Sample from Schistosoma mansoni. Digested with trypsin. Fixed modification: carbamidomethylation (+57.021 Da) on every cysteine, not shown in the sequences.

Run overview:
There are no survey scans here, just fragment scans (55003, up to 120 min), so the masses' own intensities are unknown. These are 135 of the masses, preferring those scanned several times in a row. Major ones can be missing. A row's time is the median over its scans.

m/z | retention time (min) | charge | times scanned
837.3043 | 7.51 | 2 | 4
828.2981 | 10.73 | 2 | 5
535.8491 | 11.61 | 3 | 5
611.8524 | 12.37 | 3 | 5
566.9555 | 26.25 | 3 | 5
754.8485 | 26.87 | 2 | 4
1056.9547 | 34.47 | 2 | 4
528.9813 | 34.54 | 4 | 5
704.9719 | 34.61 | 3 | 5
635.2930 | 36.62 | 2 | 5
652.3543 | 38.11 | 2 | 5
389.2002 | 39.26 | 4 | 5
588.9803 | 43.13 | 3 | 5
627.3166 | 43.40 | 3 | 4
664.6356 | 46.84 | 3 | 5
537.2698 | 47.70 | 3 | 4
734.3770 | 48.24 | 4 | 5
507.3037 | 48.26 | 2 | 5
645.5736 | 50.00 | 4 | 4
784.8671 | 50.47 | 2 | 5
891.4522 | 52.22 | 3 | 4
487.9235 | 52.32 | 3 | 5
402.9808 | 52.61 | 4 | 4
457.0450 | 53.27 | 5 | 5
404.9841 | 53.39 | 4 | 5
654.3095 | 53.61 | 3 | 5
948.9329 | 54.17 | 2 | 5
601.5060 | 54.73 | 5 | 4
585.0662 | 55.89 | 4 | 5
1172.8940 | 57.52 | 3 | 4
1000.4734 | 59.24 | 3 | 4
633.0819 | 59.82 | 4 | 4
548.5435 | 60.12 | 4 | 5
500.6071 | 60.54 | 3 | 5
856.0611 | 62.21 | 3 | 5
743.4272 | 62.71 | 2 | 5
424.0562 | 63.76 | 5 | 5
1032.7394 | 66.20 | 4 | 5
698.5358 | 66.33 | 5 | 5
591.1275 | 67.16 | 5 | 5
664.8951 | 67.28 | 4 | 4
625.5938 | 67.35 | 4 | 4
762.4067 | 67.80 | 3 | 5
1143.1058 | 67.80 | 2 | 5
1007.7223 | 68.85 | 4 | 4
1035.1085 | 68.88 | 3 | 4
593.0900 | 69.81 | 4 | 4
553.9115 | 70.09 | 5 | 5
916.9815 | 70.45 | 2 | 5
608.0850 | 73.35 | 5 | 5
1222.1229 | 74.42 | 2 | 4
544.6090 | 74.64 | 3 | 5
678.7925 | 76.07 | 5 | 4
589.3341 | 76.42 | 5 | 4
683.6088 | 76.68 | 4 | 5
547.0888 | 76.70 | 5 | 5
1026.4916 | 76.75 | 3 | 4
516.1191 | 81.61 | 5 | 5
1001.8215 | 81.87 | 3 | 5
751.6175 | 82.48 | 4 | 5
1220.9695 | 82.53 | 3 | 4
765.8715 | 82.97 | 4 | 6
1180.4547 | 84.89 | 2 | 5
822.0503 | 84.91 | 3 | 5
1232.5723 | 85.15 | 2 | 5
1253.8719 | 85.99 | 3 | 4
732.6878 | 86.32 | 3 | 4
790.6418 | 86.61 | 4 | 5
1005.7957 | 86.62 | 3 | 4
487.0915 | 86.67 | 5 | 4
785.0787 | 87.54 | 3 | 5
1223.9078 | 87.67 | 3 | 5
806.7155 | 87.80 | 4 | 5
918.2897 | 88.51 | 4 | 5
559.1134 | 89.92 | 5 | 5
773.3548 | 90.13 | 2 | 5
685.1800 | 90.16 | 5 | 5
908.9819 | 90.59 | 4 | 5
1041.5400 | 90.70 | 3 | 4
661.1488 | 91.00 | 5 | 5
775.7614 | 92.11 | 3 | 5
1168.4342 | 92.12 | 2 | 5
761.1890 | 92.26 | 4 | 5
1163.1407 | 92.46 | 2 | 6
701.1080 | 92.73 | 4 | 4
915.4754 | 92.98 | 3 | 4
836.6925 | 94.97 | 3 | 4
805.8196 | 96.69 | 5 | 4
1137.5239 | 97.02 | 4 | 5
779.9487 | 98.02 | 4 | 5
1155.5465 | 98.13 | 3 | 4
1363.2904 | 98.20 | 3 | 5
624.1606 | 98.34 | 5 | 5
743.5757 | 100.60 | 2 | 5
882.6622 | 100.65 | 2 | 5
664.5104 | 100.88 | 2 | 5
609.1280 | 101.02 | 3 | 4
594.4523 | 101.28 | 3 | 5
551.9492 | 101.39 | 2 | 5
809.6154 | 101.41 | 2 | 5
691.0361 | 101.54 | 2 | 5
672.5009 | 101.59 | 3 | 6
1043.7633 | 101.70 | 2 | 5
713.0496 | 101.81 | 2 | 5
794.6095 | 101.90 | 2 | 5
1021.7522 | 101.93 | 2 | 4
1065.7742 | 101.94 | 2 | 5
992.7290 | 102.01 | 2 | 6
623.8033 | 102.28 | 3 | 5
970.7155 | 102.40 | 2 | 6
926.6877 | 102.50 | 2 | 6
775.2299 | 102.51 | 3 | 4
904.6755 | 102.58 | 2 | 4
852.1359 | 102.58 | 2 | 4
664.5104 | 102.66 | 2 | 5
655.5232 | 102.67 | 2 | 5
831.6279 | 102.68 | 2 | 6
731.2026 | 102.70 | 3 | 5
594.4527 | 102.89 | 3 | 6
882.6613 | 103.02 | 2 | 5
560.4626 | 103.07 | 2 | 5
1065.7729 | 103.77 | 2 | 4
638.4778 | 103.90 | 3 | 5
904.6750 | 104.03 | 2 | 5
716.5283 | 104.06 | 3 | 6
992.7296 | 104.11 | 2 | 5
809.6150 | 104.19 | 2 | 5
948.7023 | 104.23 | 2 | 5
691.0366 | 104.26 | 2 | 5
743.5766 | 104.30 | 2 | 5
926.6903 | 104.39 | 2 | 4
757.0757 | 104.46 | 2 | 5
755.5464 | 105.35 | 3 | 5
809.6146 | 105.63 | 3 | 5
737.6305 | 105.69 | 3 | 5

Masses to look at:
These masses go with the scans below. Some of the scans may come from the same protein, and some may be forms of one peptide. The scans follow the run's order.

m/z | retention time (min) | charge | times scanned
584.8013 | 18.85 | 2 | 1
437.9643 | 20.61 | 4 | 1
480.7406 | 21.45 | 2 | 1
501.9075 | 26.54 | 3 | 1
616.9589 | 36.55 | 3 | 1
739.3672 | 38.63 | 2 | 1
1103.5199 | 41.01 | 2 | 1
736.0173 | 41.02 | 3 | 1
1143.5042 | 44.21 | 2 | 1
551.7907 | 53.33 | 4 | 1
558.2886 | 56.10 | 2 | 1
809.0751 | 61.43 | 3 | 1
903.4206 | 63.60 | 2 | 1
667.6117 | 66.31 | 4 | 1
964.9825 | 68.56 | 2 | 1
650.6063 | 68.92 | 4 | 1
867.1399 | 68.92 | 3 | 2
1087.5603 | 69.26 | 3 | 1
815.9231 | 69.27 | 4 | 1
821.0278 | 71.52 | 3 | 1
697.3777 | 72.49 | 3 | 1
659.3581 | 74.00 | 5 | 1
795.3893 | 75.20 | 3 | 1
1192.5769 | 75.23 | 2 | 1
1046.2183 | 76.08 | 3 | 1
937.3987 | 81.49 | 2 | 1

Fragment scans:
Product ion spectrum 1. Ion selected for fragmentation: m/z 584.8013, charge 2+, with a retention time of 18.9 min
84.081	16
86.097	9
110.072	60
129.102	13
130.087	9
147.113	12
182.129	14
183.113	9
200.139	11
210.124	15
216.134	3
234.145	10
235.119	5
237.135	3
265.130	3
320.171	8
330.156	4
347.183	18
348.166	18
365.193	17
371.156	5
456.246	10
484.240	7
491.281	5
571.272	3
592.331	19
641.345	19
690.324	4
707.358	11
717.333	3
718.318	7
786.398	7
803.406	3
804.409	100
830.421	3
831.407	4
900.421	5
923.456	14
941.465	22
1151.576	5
Fragment annotation: 147.113 y1 | 234.145 y2 | 491.281 y5 | 592.331 y6 | 707.358 y7 | 804.409 y8 | 941.465 y9 | 365.193 b3 | 129.102 y1-H2O | 130.087 y1-NH3 | 216.134 y2-H2O | 690.324 y7-NH3 | 786.398 y8-H2O | 923.456 y9-H2O | 210.124 b2-H2O | 347.183 b3-H2O | 348.166 b3-NH3 | 717.333 b7-H2O | 718.318 b7-NH3 | 830.421 b8-H2O | 831.407 b8-NH3 | 200.139 a2 | 235.119 int HP | 237.135 int VH | 371.156 int PDTG | 484.240 int PDTGI | 571.272 int PDTGIS | 84.081 imm(K-NH3) | 86.097 imm(L/I) | 110.072 imm(H)
Matches:
  QVHPDTGISSK	almost certain

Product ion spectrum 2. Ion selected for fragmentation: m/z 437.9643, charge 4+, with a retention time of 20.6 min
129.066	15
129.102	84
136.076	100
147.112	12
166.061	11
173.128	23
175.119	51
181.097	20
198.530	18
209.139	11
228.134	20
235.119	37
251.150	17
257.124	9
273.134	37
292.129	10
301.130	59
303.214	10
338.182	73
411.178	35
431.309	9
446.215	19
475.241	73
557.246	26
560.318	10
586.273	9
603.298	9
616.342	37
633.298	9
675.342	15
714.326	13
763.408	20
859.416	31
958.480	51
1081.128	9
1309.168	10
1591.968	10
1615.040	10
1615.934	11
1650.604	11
Fragment annotation: 175.119 y1 | 338.182 y2 | 475.241 y3 | 603.298 y4 | 859.416 y6 | 958.480 y7 | 301.130 b2 | 557.246 b4 | 586.273 y4-NH3 | 714.326 y5-NH3 | 411.178 b3-H2O | 273.134 a2 | 228.134 int VQ | 235.119 int PH | 257.124 int QQ | 292.129 int YQ | 136.076 imm(Y)
Matches:
  HYQQPHVQQQHYR	almost certain

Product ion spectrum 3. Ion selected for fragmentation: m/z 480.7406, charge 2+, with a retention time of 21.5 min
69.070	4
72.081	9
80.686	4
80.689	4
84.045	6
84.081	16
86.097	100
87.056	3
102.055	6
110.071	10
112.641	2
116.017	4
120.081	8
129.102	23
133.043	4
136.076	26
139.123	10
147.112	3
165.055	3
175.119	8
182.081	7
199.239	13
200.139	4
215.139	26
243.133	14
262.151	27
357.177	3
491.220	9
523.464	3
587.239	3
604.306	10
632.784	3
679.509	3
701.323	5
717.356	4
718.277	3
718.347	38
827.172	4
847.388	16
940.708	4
Fragment annotation: 175.119 y1 | 262.151 y2 | 491.220 y4 | 604.306 y5 | 718.347 y6 | 847.388 y7 | 243.133 b2 | 357.177 b3 | 701.323 y6-NH3 | 215.139 a2 | 84.045 imm(E-H2O) | 86.097 imm(L/I) | 87.056 imm(N) | 102.055 imm(E)
Matches:
  IENINDSR	almost certain

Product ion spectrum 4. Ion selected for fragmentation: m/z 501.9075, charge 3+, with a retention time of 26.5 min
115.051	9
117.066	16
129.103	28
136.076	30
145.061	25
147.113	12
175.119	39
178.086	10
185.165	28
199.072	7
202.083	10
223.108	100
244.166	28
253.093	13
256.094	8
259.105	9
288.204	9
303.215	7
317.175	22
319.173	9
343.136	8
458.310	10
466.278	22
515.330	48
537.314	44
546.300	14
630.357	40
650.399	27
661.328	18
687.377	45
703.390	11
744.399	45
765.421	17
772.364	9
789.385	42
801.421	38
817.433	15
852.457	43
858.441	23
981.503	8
Fragment annotation: 175.119 y1 | 303.215 y2 | 466.278 y3 | 537.314 y4 | 650.399 y5 | 765.421 y6 | 852.457 y7 | 981.503 y8 | 223.108 a2 | 136.076 imm(Y)
Matches:
  SYQGSESDLAYKR	almost certain
Further peaks fit a co-eluting peptide: LVQDNLSGR, charge 2, m/z 501.27; its peaks: 319.173 y3 | 546.300 y5 | 661.328 y6 | 789.385 y7

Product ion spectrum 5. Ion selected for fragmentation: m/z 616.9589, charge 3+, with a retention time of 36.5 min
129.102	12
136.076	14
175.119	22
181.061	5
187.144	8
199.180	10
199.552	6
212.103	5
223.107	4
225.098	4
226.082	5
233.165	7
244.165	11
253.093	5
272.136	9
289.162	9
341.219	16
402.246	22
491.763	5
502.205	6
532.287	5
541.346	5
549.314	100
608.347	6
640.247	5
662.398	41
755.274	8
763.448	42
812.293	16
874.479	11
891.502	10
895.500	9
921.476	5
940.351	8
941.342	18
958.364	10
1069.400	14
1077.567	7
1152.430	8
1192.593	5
Fragment annotation: 175.119 y1 | 289.162 y2 | 402.246 y3 | 549.314 y4 | 662.398 y5 | 763.448 y6 | 891.502 y7 | 1077.567 y9 | 1192.593 y10 | 958.364 b8 | 272.136 y2-NH3 | 532.287 y4-NH3 | 874.479 y7-NH3 | 225.098 b2-H2O | 226.082 b2-NH3 | 502.205 b4-H2O | 640.247 b5-NH3 | 755.274 b6-NH3 | 812.293 b7-NH3 | 940.351 b8-H2O | 941.342 b8-NH3 | 1069.400 b9-NH3 | 253.093 int HD | 136.076 imm(Y)
Matches:
  QNYNHDGEQTIFINR	almost certain

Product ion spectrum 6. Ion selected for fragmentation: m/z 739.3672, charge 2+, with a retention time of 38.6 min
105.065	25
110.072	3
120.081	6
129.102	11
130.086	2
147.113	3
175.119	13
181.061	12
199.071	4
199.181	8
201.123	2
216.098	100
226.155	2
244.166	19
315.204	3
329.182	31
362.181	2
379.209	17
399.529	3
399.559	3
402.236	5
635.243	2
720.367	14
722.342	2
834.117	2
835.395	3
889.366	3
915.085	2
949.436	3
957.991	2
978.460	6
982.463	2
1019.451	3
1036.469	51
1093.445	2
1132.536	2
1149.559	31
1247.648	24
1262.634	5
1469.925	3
Fragment annotation: 147.113 y1 | 244.166 y2 | 315.204 y3 | 402.236 y4 | 720.367 y7 | 835.395 y8 | 949.436 y9 | 1036.469 y10 | 1149.559 y11 | 1262.634 y12 | 216.098 b2 | 329.182 b3 | 129.102 y1-H2O | 130.086 y1-NH3 | 226.155 y2-H2O | 1019.451 y10-NH3 | 1132.536 y11-NH3 | 199.071 b2-NH3 | 201.123 int IS | 120.081 imm(F)
Matches:
  SQIISNDGNFSAPK	almost certain

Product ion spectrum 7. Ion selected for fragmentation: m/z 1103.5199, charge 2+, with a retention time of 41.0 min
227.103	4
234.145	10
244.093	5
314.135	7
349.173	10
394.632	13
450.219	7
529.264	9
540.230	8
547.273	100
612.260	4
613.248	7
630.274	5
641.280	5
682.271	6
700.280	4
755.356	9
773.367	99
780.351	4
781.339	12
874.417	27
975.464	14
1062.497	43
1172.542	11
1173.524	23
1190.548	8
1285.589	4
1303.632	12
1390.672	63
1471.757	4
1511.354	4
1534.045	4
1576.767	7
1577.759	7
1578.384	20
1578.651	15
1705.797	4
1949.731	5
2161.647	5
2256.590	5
Fragment annotation: 234.145 y2 | 349.173 y3 | 450.219 y4 | 547.273 y5 | 773.367 y7 | 874.417 y8 | 975.464 y9 | 1062.497 y10 | 1190.548 y11 | 1303.632 y12 | 1390.672 y13 | 1576.767 y15 | 630.274 b6 | 529.264 y5-H2O | 755.356 y7-H2O | 1172.542 y11-H2O | 1173.524 y11-NH3 | 612.260 b6-H2O | 613.248 b6-NH3 | 700.280 b7-NH3 | 227.103 int PE | 244.093 int NE | 314.135 int PTD | 540.230 int PEPTD | 1577.759 y15+i
Matches:
  GTIDNESVSLQSTTPEPTDSK	almost certain

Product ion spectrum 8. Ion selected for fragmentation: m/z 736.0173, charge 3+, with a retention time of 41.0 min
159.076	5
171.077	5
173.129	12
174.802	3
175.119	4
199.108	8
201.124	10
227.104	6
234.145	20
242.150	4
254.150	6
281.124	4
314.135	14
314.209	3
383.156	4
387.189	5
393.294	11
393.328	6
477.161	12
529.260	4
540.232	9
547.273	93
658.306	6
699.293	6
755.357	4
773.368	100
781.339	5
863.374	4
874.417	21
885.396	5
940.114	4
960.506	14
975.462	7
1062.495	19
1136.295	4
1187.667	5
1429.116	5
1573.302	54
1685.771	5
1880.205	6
The same neutral mass as scan 7, in a different charge state and at about the same time. Shared peaks include that scan's y2, y5, y7, y8, y9 and y10.
Fragment annotation: 234.145 y2 | 547.273 y5 | 773.368 y7 | 874.417 y8 | 975.462 y9 | 1062.495 y10 | 159.076 b2 | 387.189 b4 | 529.260 y5-H2O | 658.306 y6-H2O | 755.357 y7-H2O | 254.150 b3-H2O | 699.293 b7-H2O | 885.396 b9-H2O | 173.129 int SL-CO | 199.108 int TP | 201.124 int SL | 227.104 int PE | 242.150 int LQ | 314.135 int PTD | 540.232 int PEPTD
Matches:
  GTIDNESVSLQSTTPEPTDSK	highly likely

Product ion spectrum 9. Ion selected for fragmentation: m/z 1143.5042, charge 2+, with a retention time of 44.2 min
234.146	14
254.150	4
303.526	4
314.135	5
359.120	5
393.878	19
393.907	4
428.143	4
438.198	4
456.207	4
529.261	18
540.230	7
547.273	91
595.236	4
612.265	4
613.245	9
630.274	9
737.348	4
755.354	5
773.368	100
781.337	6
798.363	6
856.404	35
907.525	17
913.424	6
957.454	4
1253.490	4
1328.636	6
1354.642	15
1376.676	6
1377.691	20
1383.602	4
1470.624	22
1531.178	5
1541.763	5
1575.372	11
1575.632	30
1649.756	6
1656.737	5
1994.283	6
Compared with scan 8, the neutral mass is about 79.96 Da heavier. The peaks in common include that scan's y2, y5 and y7.
Fragment annotation: 234.146 y2 | 547.273 y5 | 773.368 y7 | 1383.602 y12 | 1470.624 y13 | 1656.737 y15 | 630.274 b6 | 529.261 y5-H2O | 755.354 y7-H2O | 856.404 y8-H3PO4 | 957.454 y9-H3PO4 | 1253.490 y11-NH3 | 254.150 b3-H2O | 612.265 b6-H2O | 613.245 b6-NH3 | 798.363 b8-H2O | 314.135 int PTD | 359.120 int DNE | 540.230 int PEPTD
Matches:
  GTIDNESVSLQSTT[+79.9663]PEPTDSK	more likely than not
  GTIDNESVSLQS[+79.9663]TTPEPTDSK	less likely
Localization is not certain.

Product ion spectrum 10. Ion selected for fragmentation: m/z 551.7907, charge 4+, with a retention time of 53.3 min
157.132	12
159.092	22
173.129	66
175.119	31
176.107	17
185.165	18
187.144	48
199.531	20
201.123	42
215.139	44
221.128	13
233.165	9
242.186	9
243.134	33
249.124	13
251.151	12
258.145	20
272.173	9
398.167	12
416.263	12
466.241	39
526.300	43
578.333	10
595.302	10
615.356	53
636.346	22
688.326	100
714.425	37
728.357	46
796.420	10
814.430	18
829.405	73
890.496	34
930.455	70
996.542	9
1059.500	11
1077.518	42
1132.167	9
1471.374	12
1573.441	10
Fragment annotation: 526.300 y4 | 176.107 y4^3 | 728.357 y6 | 829.405 y7 | 930.455 y8 | 1077.518 y9 | 243.134 b2 | 814.430 b7 | 258.145 y2-H2O | 1059.500 y9-H2O | 796.420 b7-H2O | 996.542 b9-H2O | 215.139 a2
Matches:
  IEDKLNTLSLFTTSN[+0.9840]HIEK	highly likely

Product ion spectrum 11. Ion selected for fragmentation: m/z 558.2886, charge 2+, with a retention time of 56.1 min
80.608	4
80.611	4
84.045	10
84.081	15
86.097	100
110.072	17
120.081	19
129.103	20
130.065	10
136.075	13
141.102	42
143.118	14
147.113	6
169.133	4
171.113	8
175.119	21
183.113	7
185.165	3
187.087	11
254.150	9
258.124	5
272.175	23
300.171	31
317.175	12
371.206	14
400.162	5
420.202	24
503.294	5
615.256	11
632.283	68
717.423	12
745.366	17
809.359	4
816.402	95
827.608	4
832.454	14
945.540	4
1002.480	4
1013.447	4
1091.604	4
Fragment annotation: 175.119 y1 | 420.202 y3 | 632.283 y5 | 745.366 y6 | 816.402 y7 | 1002.480 y8 | 300.171 b2 | 371.206 b3 | 615.256 y5-NH3 | 272.175 a2 | 258.124 int WA | 86.097 imm(L/I)
Matches:
  LWALPDNMR	almost certain

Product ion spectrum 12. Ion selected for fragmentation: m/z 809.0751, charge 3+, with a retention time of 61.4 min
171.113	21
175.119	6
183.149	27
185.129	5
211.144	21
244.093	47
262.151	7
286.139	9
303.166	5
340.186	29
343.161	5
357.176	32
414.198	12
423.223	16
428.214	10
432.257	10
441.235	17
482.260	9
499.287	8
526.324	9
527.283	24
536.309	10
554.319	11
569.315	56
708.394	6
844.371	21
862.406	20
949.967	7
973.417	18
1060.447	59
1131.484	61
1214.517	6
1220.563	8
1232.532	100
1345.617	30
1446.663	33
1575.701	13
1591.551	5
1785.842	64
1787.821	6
Fragment annotation: 175.119 y1 | 262.151 y2 | 432.257 y4 | 569.315 y5 | 844.371 y7 | 973.417 y8 | 1060.447 y9 | 1131.484 y10 | 1232.532 y11 | 1345.617 y12 | 1446.663 y13 | 1575.701 y14 | 1785.842 y16 | 949.967 y17^2 | 171.113 b2 | 286.139 b3 | 414.198 b4 | 527.283 b5 | 1214.517 y11-H2O | 499.287 a5 | 183.149 int IP-CO | 211.144 int IP | 244.093 int DQ | 340.186 int PLE | 343.161 int VDQ | 357.176 int DQL | 441.235 int PLET | 554.319 int PLETL
Matches:
  AVDQLIPLETLTASECDHGISR	almost certain

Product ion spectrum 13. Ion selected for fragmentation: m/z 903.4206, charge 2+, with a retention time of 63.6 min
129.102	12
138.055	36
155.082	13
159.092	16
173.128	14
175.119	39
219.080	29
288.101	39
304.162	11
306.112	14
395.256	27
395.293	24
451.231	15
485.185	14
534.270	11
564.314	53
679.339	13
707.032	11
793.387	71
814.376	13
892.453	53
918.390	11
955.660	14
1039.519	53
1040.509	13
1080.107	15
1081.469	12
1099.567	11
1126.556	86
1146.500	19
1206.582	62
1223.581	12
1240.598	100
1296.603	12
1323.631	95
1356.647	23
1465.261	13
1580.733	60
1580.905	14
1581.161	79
Fragment annotation: 175.119 y1 | 304.162 y2 | 451.231 y3 | 564.314 y4 | 679.339 y5 | 793.387 y6 | 892.453 y7 | 1039.519 y8 | 1126.556 y9 | 1240.598 y10 | 219.080 b2 | 306.112 b3 | 1223.581 y10-NH3 | 1323.631 y11-CH4SO | 155.082 b2-CH4SO | 288.101 b3-H2O
Matches:
  AM[+15.9949]SIM[+15.9949]NSFVNDIFER	highly likely

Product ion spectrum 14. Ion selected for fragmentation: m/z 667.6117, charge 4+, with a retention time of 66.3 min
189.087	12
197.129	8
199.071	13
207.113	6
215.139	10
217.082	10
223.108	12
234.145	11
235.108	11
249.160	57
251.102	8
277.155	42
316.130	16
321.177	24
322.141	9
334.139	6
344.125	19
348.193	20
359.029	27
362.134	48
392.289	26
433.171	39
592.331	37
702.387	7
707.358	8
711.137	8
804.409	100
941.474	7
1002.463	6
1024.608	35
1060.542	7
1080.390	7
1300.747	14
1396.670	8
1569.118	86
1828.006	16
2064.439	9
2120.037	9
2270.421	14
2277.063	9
Compared with scan 1, the neutral mass is about 1498.83 Da heavier. Recurring here: that scan's y2, y6, y7, y8 and y9.
Fragment annotation: 234.145 y2 | 321.177 y3 | 592.331 y6 | 707.358 y7 | 804.409 y8 | 941.474 y9 | 1828.006 y16 | 217.082 b2 | 199.071 b2-H2O | 362.134 b3-H2O | 433.171 b4-H2O | 189.087 a2 | 322.141 int SYA | 348.193 int YAI
Matches:
  ESYAIYIYKVLRQVHPDTGISSK	highly likely

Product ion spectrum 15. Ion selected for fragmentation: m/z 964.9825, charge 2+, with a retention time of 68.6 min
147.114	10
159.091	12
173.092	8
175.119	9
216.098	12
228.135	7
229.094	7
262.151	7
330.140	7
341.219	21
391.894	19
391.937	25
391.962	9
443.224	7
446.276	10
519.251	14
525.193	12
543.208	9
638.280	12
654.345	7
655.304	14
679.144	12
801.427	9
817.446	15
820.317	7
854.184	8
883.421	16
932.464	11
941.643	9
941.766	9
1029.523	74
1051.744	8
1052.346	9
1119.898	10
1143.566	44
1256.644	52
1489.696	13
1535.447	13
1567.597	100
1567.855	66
Fragment annotation: 147.114 y1 | 446.276 y3 | 817.446 y6 | 932.464 y7 | 1029.523 y8 | 1143.566 y9 | 1256.644 y10 | 543.208 b5-NH3 | 655.304 b6-H2O | 883.421 b8-NH3 | 330.140 int TNN | 341.219 int NII | 443.224 int TNNI | 159.091 imm(W)
Matches:
  ETTNNIINPDLEEWIK	highly likely

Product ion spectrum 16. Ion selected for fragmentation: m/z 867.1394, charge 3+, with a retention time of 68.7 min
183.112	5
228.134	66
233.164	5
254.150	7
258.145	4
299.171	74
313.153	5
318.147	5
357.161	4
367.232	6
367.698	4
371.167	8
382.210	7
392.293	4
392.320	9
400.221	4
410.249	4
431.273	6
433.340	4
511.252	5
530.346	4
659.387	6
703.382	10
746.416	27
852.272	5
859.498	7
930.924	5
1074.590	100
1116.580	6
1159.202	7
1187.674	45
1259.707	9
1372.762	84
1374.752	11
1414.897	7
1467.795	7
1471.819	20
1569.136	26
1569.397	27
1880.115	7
Fragment annotation: 431.273 y3 | 659.387 y5 | 746.416 y6 | 859.498 y7 | 1074.590 y9 | 1187.674 y10 | 1372.762 y12 | 1471.819 y13 | 228.134 b2 | 299.171 b3 | 258.145 int SGL | 400.221 int NALT
Matches:
  INALTGATESGLVNAISQISEVQKR	highly likely

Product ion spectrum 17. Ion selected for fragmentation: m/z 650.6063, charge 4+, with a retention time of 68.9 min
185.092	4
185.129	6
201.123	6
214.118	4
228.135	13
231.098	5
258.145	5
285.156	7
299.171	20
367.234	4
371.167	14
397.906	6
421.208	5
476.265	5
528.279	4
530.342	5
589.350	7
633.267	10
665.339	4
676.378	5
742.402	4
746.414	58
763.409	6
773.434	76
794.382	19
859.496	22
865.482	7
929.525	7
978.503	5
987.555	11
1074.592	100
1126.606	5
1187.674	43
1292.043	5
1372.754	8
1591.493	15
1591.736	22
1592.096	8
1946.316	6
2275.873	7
The same neutral mass as scan 16, at another charge and at about the same time. Recurring here: scan 16's b2, b3, y6, y7, y9, y10 and y12.
Fragment annotation: 530.342 y4 | 746.414 y6 | 859.496 y7 | 987.555 y8 | 1074.592 y9 | 1187.674 y10 | 1372.754 y12 | 228.135 b2 | 299.171 b3 | 742.402 b8 | 185.129 int AL | 201.123 int IS | 214.118 int VN | 231.098 int TE | 258.145 int SGL | 285.156 int VNA
Matches:
  INALTGATESGLVNAISQISEVQKR	highly likely
Further peaks fit a co-eluting peptide: YAICSAIAATGVPSLVMAR, charge 3, m/z 651.01; its peaks: 476.265 y4 | 589.350 y5 | 676.378 y6 | 773.434 y7 | 929.525 y9

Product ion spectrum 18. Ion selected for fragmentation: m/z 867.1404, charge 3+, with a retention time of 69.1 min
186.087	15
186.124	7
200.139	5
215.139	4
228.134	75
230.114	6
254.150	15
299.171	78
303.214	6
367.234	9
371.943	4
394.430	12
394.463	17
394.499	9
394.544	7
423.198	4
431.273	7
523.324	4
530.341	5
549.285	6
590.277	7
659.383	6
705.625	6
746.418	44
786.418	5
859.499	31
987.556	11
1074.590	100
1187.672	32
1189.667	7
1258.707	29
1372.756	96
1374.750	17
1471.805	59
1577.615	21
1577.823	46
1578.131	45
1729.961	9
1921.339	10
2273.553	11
Same precursor as scan 16 and at about the same time. Shared peaks include that scan's b3, y3, y5, y6, y7, y9, y10 and y12.
Fragment annotation: 303.214 y2 | 431.273 y3 | 530.341 y4 | 659.383 y5 | 746.418 y6 | 859.499 y7 | 987.556 y8 | 1074.590 y9 | 1187.672 y10 | 1258.707 y11 | 1372.756 y12 | 228.134 b2 | 299.171 b3 | 200.139 a2 | 186.087 int NA | 215.139 int LT | 230.114 int TGA
Matches:
  INALTGATESGLVNAISQISEVQKR	almost certain

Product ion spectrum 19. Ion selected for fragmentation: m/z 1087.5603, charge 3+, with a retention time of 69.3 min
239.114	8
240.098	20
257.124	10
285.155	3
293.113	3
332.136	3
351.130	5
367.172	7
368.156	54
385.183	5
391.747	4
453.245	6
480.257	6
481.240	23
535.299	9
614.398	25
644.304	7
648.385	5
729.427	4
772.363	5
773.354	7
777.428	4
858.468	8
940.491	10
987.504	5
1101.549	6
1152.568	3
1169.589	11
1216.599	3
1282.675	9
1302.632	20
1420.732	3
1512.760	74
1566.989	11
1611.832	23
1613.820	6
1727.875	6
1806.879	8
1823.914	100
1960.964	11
Fragment annotation: 614.398 y5 | 729.427 y6 | 858.468 y7 | 987.504 y8 | 1101.549 y9 | 1302.632 y11 | 1512.760 y13 | 1611.832 y14 | 1823.914 y16 | 1960.964 y17 | 257.124 b2 | 385.183 b3 | 1806.879 y16-NH3 | 239.114 b2-H2O | 240.098 b2-NH3 | 367.172 b3-H2O | 368.156 b3-NH3 | 480.257 b4-H2O | 481.240 b4-NH3 | 644.304 b5-NH3 | 772.363 b6-H2O | 773.354 b6-NH3 | 1169.589 b10-H2O | 1282.675 b11-H2O | 1420.732 b12-NH3 | 285.155 int IGN | 293.113 int YE
Matches:
  QQQLYEIGNLLHPDVPISNNEEDNLVIR	highly likely

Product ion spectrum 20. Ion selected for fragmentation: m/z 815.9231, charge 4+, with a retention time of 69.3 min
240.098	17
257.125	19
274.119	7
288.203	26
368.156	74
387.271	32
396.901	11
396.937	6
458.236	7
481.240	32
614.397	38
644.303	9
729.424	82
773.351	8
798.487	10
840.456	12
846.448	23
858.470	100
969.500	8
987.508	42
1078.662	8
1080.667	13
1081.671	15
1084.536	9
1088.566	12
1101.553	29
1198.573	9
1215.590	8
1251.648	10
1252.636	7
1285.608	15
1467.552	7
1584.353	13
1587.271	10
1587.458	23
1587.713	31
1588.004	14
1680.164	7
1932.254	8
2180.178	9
Same neutral mass as scan 19, in a different charge state and at about the same time. Shared peaks include that scan's b2, y5, y6, y7, y8 and y9.
Fragment annotation: 288.203 y2 | 387.271 y3 | 614.397 y5 | 729.424 y6 | 858.470 y7 | 987.508 y8 | 1101.553 y9 | 1215.590 y10 | 257.125 b2 | 840.456 y7-H2O | 969.500 y8-H2O | 1198.573 y10-NH3 | 1285.608 y11-NH3 | 240.098 b2-NH3 | 368.156 b3-NH3 | 481.240 b4-NH3 | 644.303 b5-NH3 | 773.351 b6-NH3
Matches:
  QQQLYEIGNLLHPDVPISNNEEDNLVIR	highly likely

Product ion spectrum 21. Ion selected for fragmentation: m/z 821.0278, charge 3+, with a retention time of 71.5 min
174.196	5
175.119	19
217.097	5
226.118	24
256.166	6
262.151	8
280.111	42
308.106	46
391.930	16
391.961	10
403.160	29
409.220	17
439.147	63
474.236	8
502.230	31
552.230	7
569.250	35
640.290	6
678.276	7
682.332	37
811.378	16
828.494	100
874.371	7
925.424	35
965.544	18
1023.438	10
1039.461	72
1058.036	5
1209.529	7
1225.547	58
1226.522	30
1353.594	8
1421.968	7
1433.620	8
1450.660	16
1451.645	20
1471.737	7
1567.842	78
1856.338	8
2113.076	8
Fragment annotation: 175.119 y1 | 262.151 y2 | 409.220 y3 | 569.250 y4 | 682.332 y5 | 811.378 y6 | 925.424 y7 | 1039.461 y8 | 1225.547 y9 | 1353.594 y10 | 1450.660 y11 | 308.106 b2 | 439.147 b3 | 552.230 b4 | 1433.620 y11-NH3 | 678.276 b6-H2O | 280.111 a2 | 226.118 int PQ
Matches:
  CFMLGSVDTPQWNNELCFSR	almost certain

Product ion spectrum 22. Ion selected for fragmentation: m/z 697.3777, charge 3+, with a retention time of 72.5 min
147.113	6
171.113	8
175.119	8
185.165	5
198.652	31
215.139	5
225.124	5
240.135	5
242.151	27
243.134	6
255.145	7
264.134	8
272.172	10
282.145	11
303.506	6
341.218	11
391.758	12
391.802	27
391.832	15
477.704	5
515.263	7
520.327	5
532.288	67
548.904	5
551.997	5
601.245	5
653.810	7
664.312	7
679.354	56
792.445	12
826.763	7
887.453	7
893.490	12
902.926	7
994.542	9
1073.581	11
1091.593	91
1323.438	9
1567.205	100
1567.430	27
Fragment annotation: 175.119 y1 | 272.172 y2 | 532.288 y4 | 679.354 y5 | 792.445 y6 | 893.490 y7 | 994.542 y8 | 1091.593 y9 | 242.151 b2 | 341.218 b3 | 255.145 y2-NH3 | 515.263 y4-NH3 | 1073.581 y9-H2O | 225.124 b2-NH3 | 215.139 int TL | 243.134 int LE
Matches:
  IQVLESSELPTTLFPYPR	almost certain

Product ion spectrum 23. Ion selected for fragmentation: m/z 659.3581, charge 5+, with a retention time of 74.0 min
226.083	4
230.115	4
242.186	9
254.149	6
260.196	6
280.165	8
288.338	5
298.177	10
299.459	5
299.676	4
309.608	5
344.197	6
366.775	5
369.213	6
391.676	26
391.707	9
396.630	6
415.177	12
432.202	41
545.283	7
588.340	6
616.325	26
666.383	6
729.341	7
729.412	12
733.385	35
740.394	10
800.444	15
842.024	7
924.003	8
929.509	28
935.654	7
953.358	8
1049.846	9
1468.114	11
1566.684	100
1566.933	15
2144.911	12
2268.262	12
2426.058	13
Fragment annotation: 432.202 y3 | 545.283 y4 | 616.325 y5 | 729.412 y6 | 800.444 y7 | 242.186 b2 | 733.385 b7 | 929.509 b9 | 415.177 y3-NH3 | 280.165 int PSL-H2O | 298.177 int PSL | 344.197 int PVF | 369.213 int PSLA
Matches:
  LKGFASEPVFPSLAALINRHTQDALALPCR	highly likely

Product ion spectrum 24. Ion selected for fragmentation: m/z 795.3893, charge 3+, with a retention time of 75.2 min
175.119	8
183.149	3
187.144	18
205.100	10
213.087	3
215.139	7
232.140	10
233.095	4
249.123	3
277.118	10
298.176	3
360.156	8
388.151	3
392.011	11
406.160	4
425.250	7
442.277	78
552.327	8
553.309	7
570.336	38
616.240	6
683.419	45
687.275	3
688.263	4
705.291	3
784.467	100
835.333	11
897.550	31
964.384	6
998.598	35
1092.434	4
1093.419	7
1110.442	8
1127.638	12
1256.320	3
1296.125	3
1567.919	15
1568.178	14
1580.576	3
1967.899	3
Fragment annotation: 175.119 y1 | 232.140 y2 | 442.277 y4 | 570.336 y5 | 683.419 y6 | 784.467 y7 | 897.550 y8 | 998.598 y9 | 1127.638 y10 | 233.095 b2 | 705.291 b7 | 1110.442 b10 | 425.250 y4-NH3 | 553.309 y5-NH3 | 616.240 b6-H2O | 687.275 b7-H2O | 688.263 b7-NH3 | 835.333 b8-NH3 | 1092.434 b10-H2O | 1093.419 b10-NH3 | 205.100 a2 | 187.144 int TI-CO | 215.139 int TI | 249.123 int FE-CO | 277.118 int FE | 388.151 int FEE-H2O | 406.160 int FEE
Matches:
  TMGNTEAFEEFETITLQPIGR	almost certain

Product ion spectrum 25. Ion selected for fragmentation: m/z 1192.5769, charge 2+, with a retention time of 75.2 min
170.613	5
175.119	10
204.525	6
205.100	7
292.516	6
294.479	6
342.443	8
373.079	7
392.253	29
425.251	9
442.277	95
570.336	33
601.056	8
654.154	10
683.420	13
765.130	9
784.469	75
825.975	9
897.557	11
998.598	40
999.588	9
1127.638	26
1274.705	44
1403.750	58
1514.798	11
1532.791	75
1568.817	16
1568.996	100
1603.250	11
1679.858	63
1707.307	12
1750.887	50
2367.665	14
Same neutral mass as scan 24, in a different charge state and at about the same time. Recurring here: that scan's y1, y4, y5, y6, y7, y8, y9 and y10.
Fragment annotation: 175.119 y1 | 442.277 y4 | 570.336 y5 | 683.420 y6 | 784.469 y7 | 897.557 y8 | 998.598 y9 | 1127.638 y10 | 1274.705 y11 | 1403.750 y12 | 1532.791 y13 | 1679.858 y14 | 1750.887 y15 | 425.251 y4-NH3 | 1514.798 y13-H2O | 205.100 a2
Matches:
  TMGNTEAFEEFETITLQPIGR	almost certain

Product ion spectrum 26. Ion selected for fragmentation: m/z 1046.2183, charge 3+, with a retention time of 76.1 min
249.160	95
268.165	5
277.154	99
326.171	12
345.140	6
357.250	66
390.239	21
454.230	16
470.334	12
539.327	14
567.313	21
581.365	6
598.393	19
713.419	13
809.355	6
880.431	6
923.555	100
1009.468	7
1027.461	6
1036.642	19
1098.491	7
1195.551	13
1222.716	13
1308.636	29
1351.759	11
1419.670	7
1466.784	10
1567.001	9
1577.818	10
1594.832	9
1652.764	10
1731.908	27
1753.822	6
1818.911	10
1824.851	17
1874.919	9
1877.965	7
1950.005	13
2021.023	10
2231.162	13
Fragment annotation: 357.250 y3 | 470.334 y4 | 598.393 y5 | 713.419 y6 | 923.555 y8 | 1036.642 y9 | 1222.716 y10 | 1351.759 y11 | 1466.784 y12 | 1594.832 y13 | 1731.908 y14 | 1950.005 y16 | 2231.162 y19 | 277.154 b2 | 390.239 b3 | 581.365 y5-NH3 | 1577.818 y13-NH3 | 249.160 a2 | 326.171 int PID | 345.140 int SEQ | 454.230 int PIDQ | 567.313 int PIDQL
Matches:
  YLIATSEQPIAAFHQDEWLPIDQLPIK	almost certain

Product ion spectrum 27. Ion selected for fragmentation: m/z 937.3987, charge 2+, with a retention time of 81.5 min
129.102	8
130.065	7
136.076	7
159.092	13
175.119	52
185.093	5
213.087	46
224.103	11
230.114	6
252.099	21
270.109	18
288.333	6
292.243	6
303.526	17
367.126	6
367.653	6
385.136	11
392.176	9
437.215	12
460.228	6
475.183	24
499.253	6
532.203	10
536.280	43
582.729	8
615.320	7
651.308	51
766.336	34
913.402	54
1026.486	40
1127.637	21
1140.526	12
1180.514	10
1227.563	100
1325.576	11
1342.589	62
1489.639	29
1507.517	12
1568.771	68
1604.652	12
Fragment annotation: 175.119 y1 | 437.215 y3 | 536.280 y4 | 651.308 y5 | 766.336 y6 | 913.402 y7 | 1026.486 y8 | 1140.526 y9 | 1227.563 y10 | 1342.589 y11 | 270.109 b3 | 385.136 b4 | 532.203 b5 | 252.099 b3-H2O | 367.126 b4-H2O | 185.093 int PD-CO | 213.087 int PD | 475.183 int PDFD
Matches:
  DGPDFDSNLFDDVFDR	almost certain

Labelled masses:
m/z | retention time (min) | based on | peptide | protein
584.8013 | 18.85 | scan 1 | QVHPDTGISSK | Histone H2B (G4V6E9)
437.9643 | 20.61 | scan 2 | HYQQPHVQQQHYR | SH2 domain-containing protein (A0A5K4FAP3)
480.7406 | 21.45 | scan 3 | IENINDSR | SH2 domain-containing protein (A0A5K4FAP3)
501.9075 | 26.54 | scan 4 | SYQGSESDLAYKR | SH2 domain-containing protein (A0A5K4FAP3)
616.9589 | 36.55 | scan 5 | QNYNHDGEQTIFINR | SH2 domain-containing protein (A0A5K4FAP3)
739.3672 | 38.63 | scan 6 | SQIISNDGNFSAPK | SH2 domain-containing protein (A0A5K4FAP3)
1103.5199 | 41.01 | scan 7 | GTIDNESVSLQSTTPEPTDSK | serine--tRNA ligase (G4VIZ9)
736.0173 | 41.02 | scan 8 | GTIDNESVSLQSTTPEPTDSK | serine--tRNA ligase (G4VIZ9)
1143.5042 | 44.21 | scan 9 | GTIDNESVSLQSTT[+79.9663]PEPTDSK (site uncertain) | serine--tRNA ligase (G4VIZ9)
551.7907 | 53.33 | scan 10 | IEDKLNTLSLFTTSN[+0.9840]HIEK | serine--tRNA ligase (G4VIZ9)
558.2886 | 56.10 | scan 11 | LWALPDNMR | SH2 domain-containing protein (A0A5K4FAP3)
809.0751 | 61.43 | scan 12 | AVDQLIPLETLTASECDHGISR | SH2 domain-containing protein (A0A5K4FAP3)
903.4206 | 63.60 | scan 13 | AM[+15.9949]SIM[+15.9949]NSFVNDIFER | Histone H2B (G4V6E9)
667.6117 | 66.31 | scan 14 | ESYAIYIYKVLRQVHPDTGISSK | Histone H2B (G4V6E9)
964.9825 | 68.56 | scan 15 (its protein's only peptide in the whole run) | ETTNNIINPDLEEWIK | Uncharacterized protein (A0A3Q0KMW3) (rests on one peptide)
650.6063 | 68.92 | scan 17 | INALTGATESGLVNAISQISEVQKR | serine--tRNA ligase (G4VIZ9)
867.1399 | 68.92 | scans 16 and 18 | INALTGATESGLVNAISQISEVQKR | serine--tRNA ligase (G4VIZ9)
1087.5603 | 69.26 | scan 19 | QQQLYEIGNLLHPDVPISNNEEDNLVIR | serine--tRNA ligase (G4VIZ9)
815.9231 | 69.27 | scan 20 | QQQLYEIGNLLHPDVPISNNEEDNLVIR | serine--tRNA ligase (G4VIZ9)
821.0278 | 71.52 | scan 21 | CFMLGSVDTPQWNNELCFSR | SH2 domain-containing protein (A0A5K4FAP3)
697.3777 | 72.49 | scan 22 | IQVLESSELPTTLFPYPR | SH2 domain-containing protein (A0A5K4FAP3)
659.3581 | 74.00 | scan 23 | LKGFASEPVFPSLAALINRHTQDALALPCR | SH2 domain-containing protein (A0A5K4FAP3)
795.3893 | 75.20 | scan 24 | TMGNTEAFEEFETITLQPIGR | SH2 domain-containing protein (A0A5K4FAP3)
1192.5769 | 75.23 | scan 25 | TMGNTEAFEEFETITLQPIGR | SH2 domain-containing protein (A0A5K4FAP3)
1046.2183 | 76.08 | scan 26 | YLIATSEQPIAAFHQDEWLPIDQLPIK | serine--tRNA ligase (G4VIZ9)
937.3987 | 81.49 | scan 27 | DGPDFDSNLFDDVFDR | serine--tRNA ligase (G4VIZ9)

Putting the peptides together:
- Scans 1, 13 and 14: 3 peptides of Histone H2B (G4V6E9). These scans cover residues 32-69 of its 122 residues.
- Scans 2, 3, 4, 5, 6, 11, 12, 21, 22, 23, 24 and 25: 11 peptides of SH2 domain-containing protein (A0A5K4FAP3). These scans cover residues 1024-1031, 1093-1106, 1124-1136, 1187-1199, 1217-1237, 1383-1400, 1456-1464, 1543-1557, 1735-1764 and 1878-1919 of its 2024 residues.
- Scans 7, 8, 9, 10, 16, 17, 18, 19, 20, 26 and 27: 6 peptides of serine--tRNA ligase (G4VIZ9). These scans cover residues 73-88, 131-158, 276-302, 518-561 and 586-606 of its 619 residues.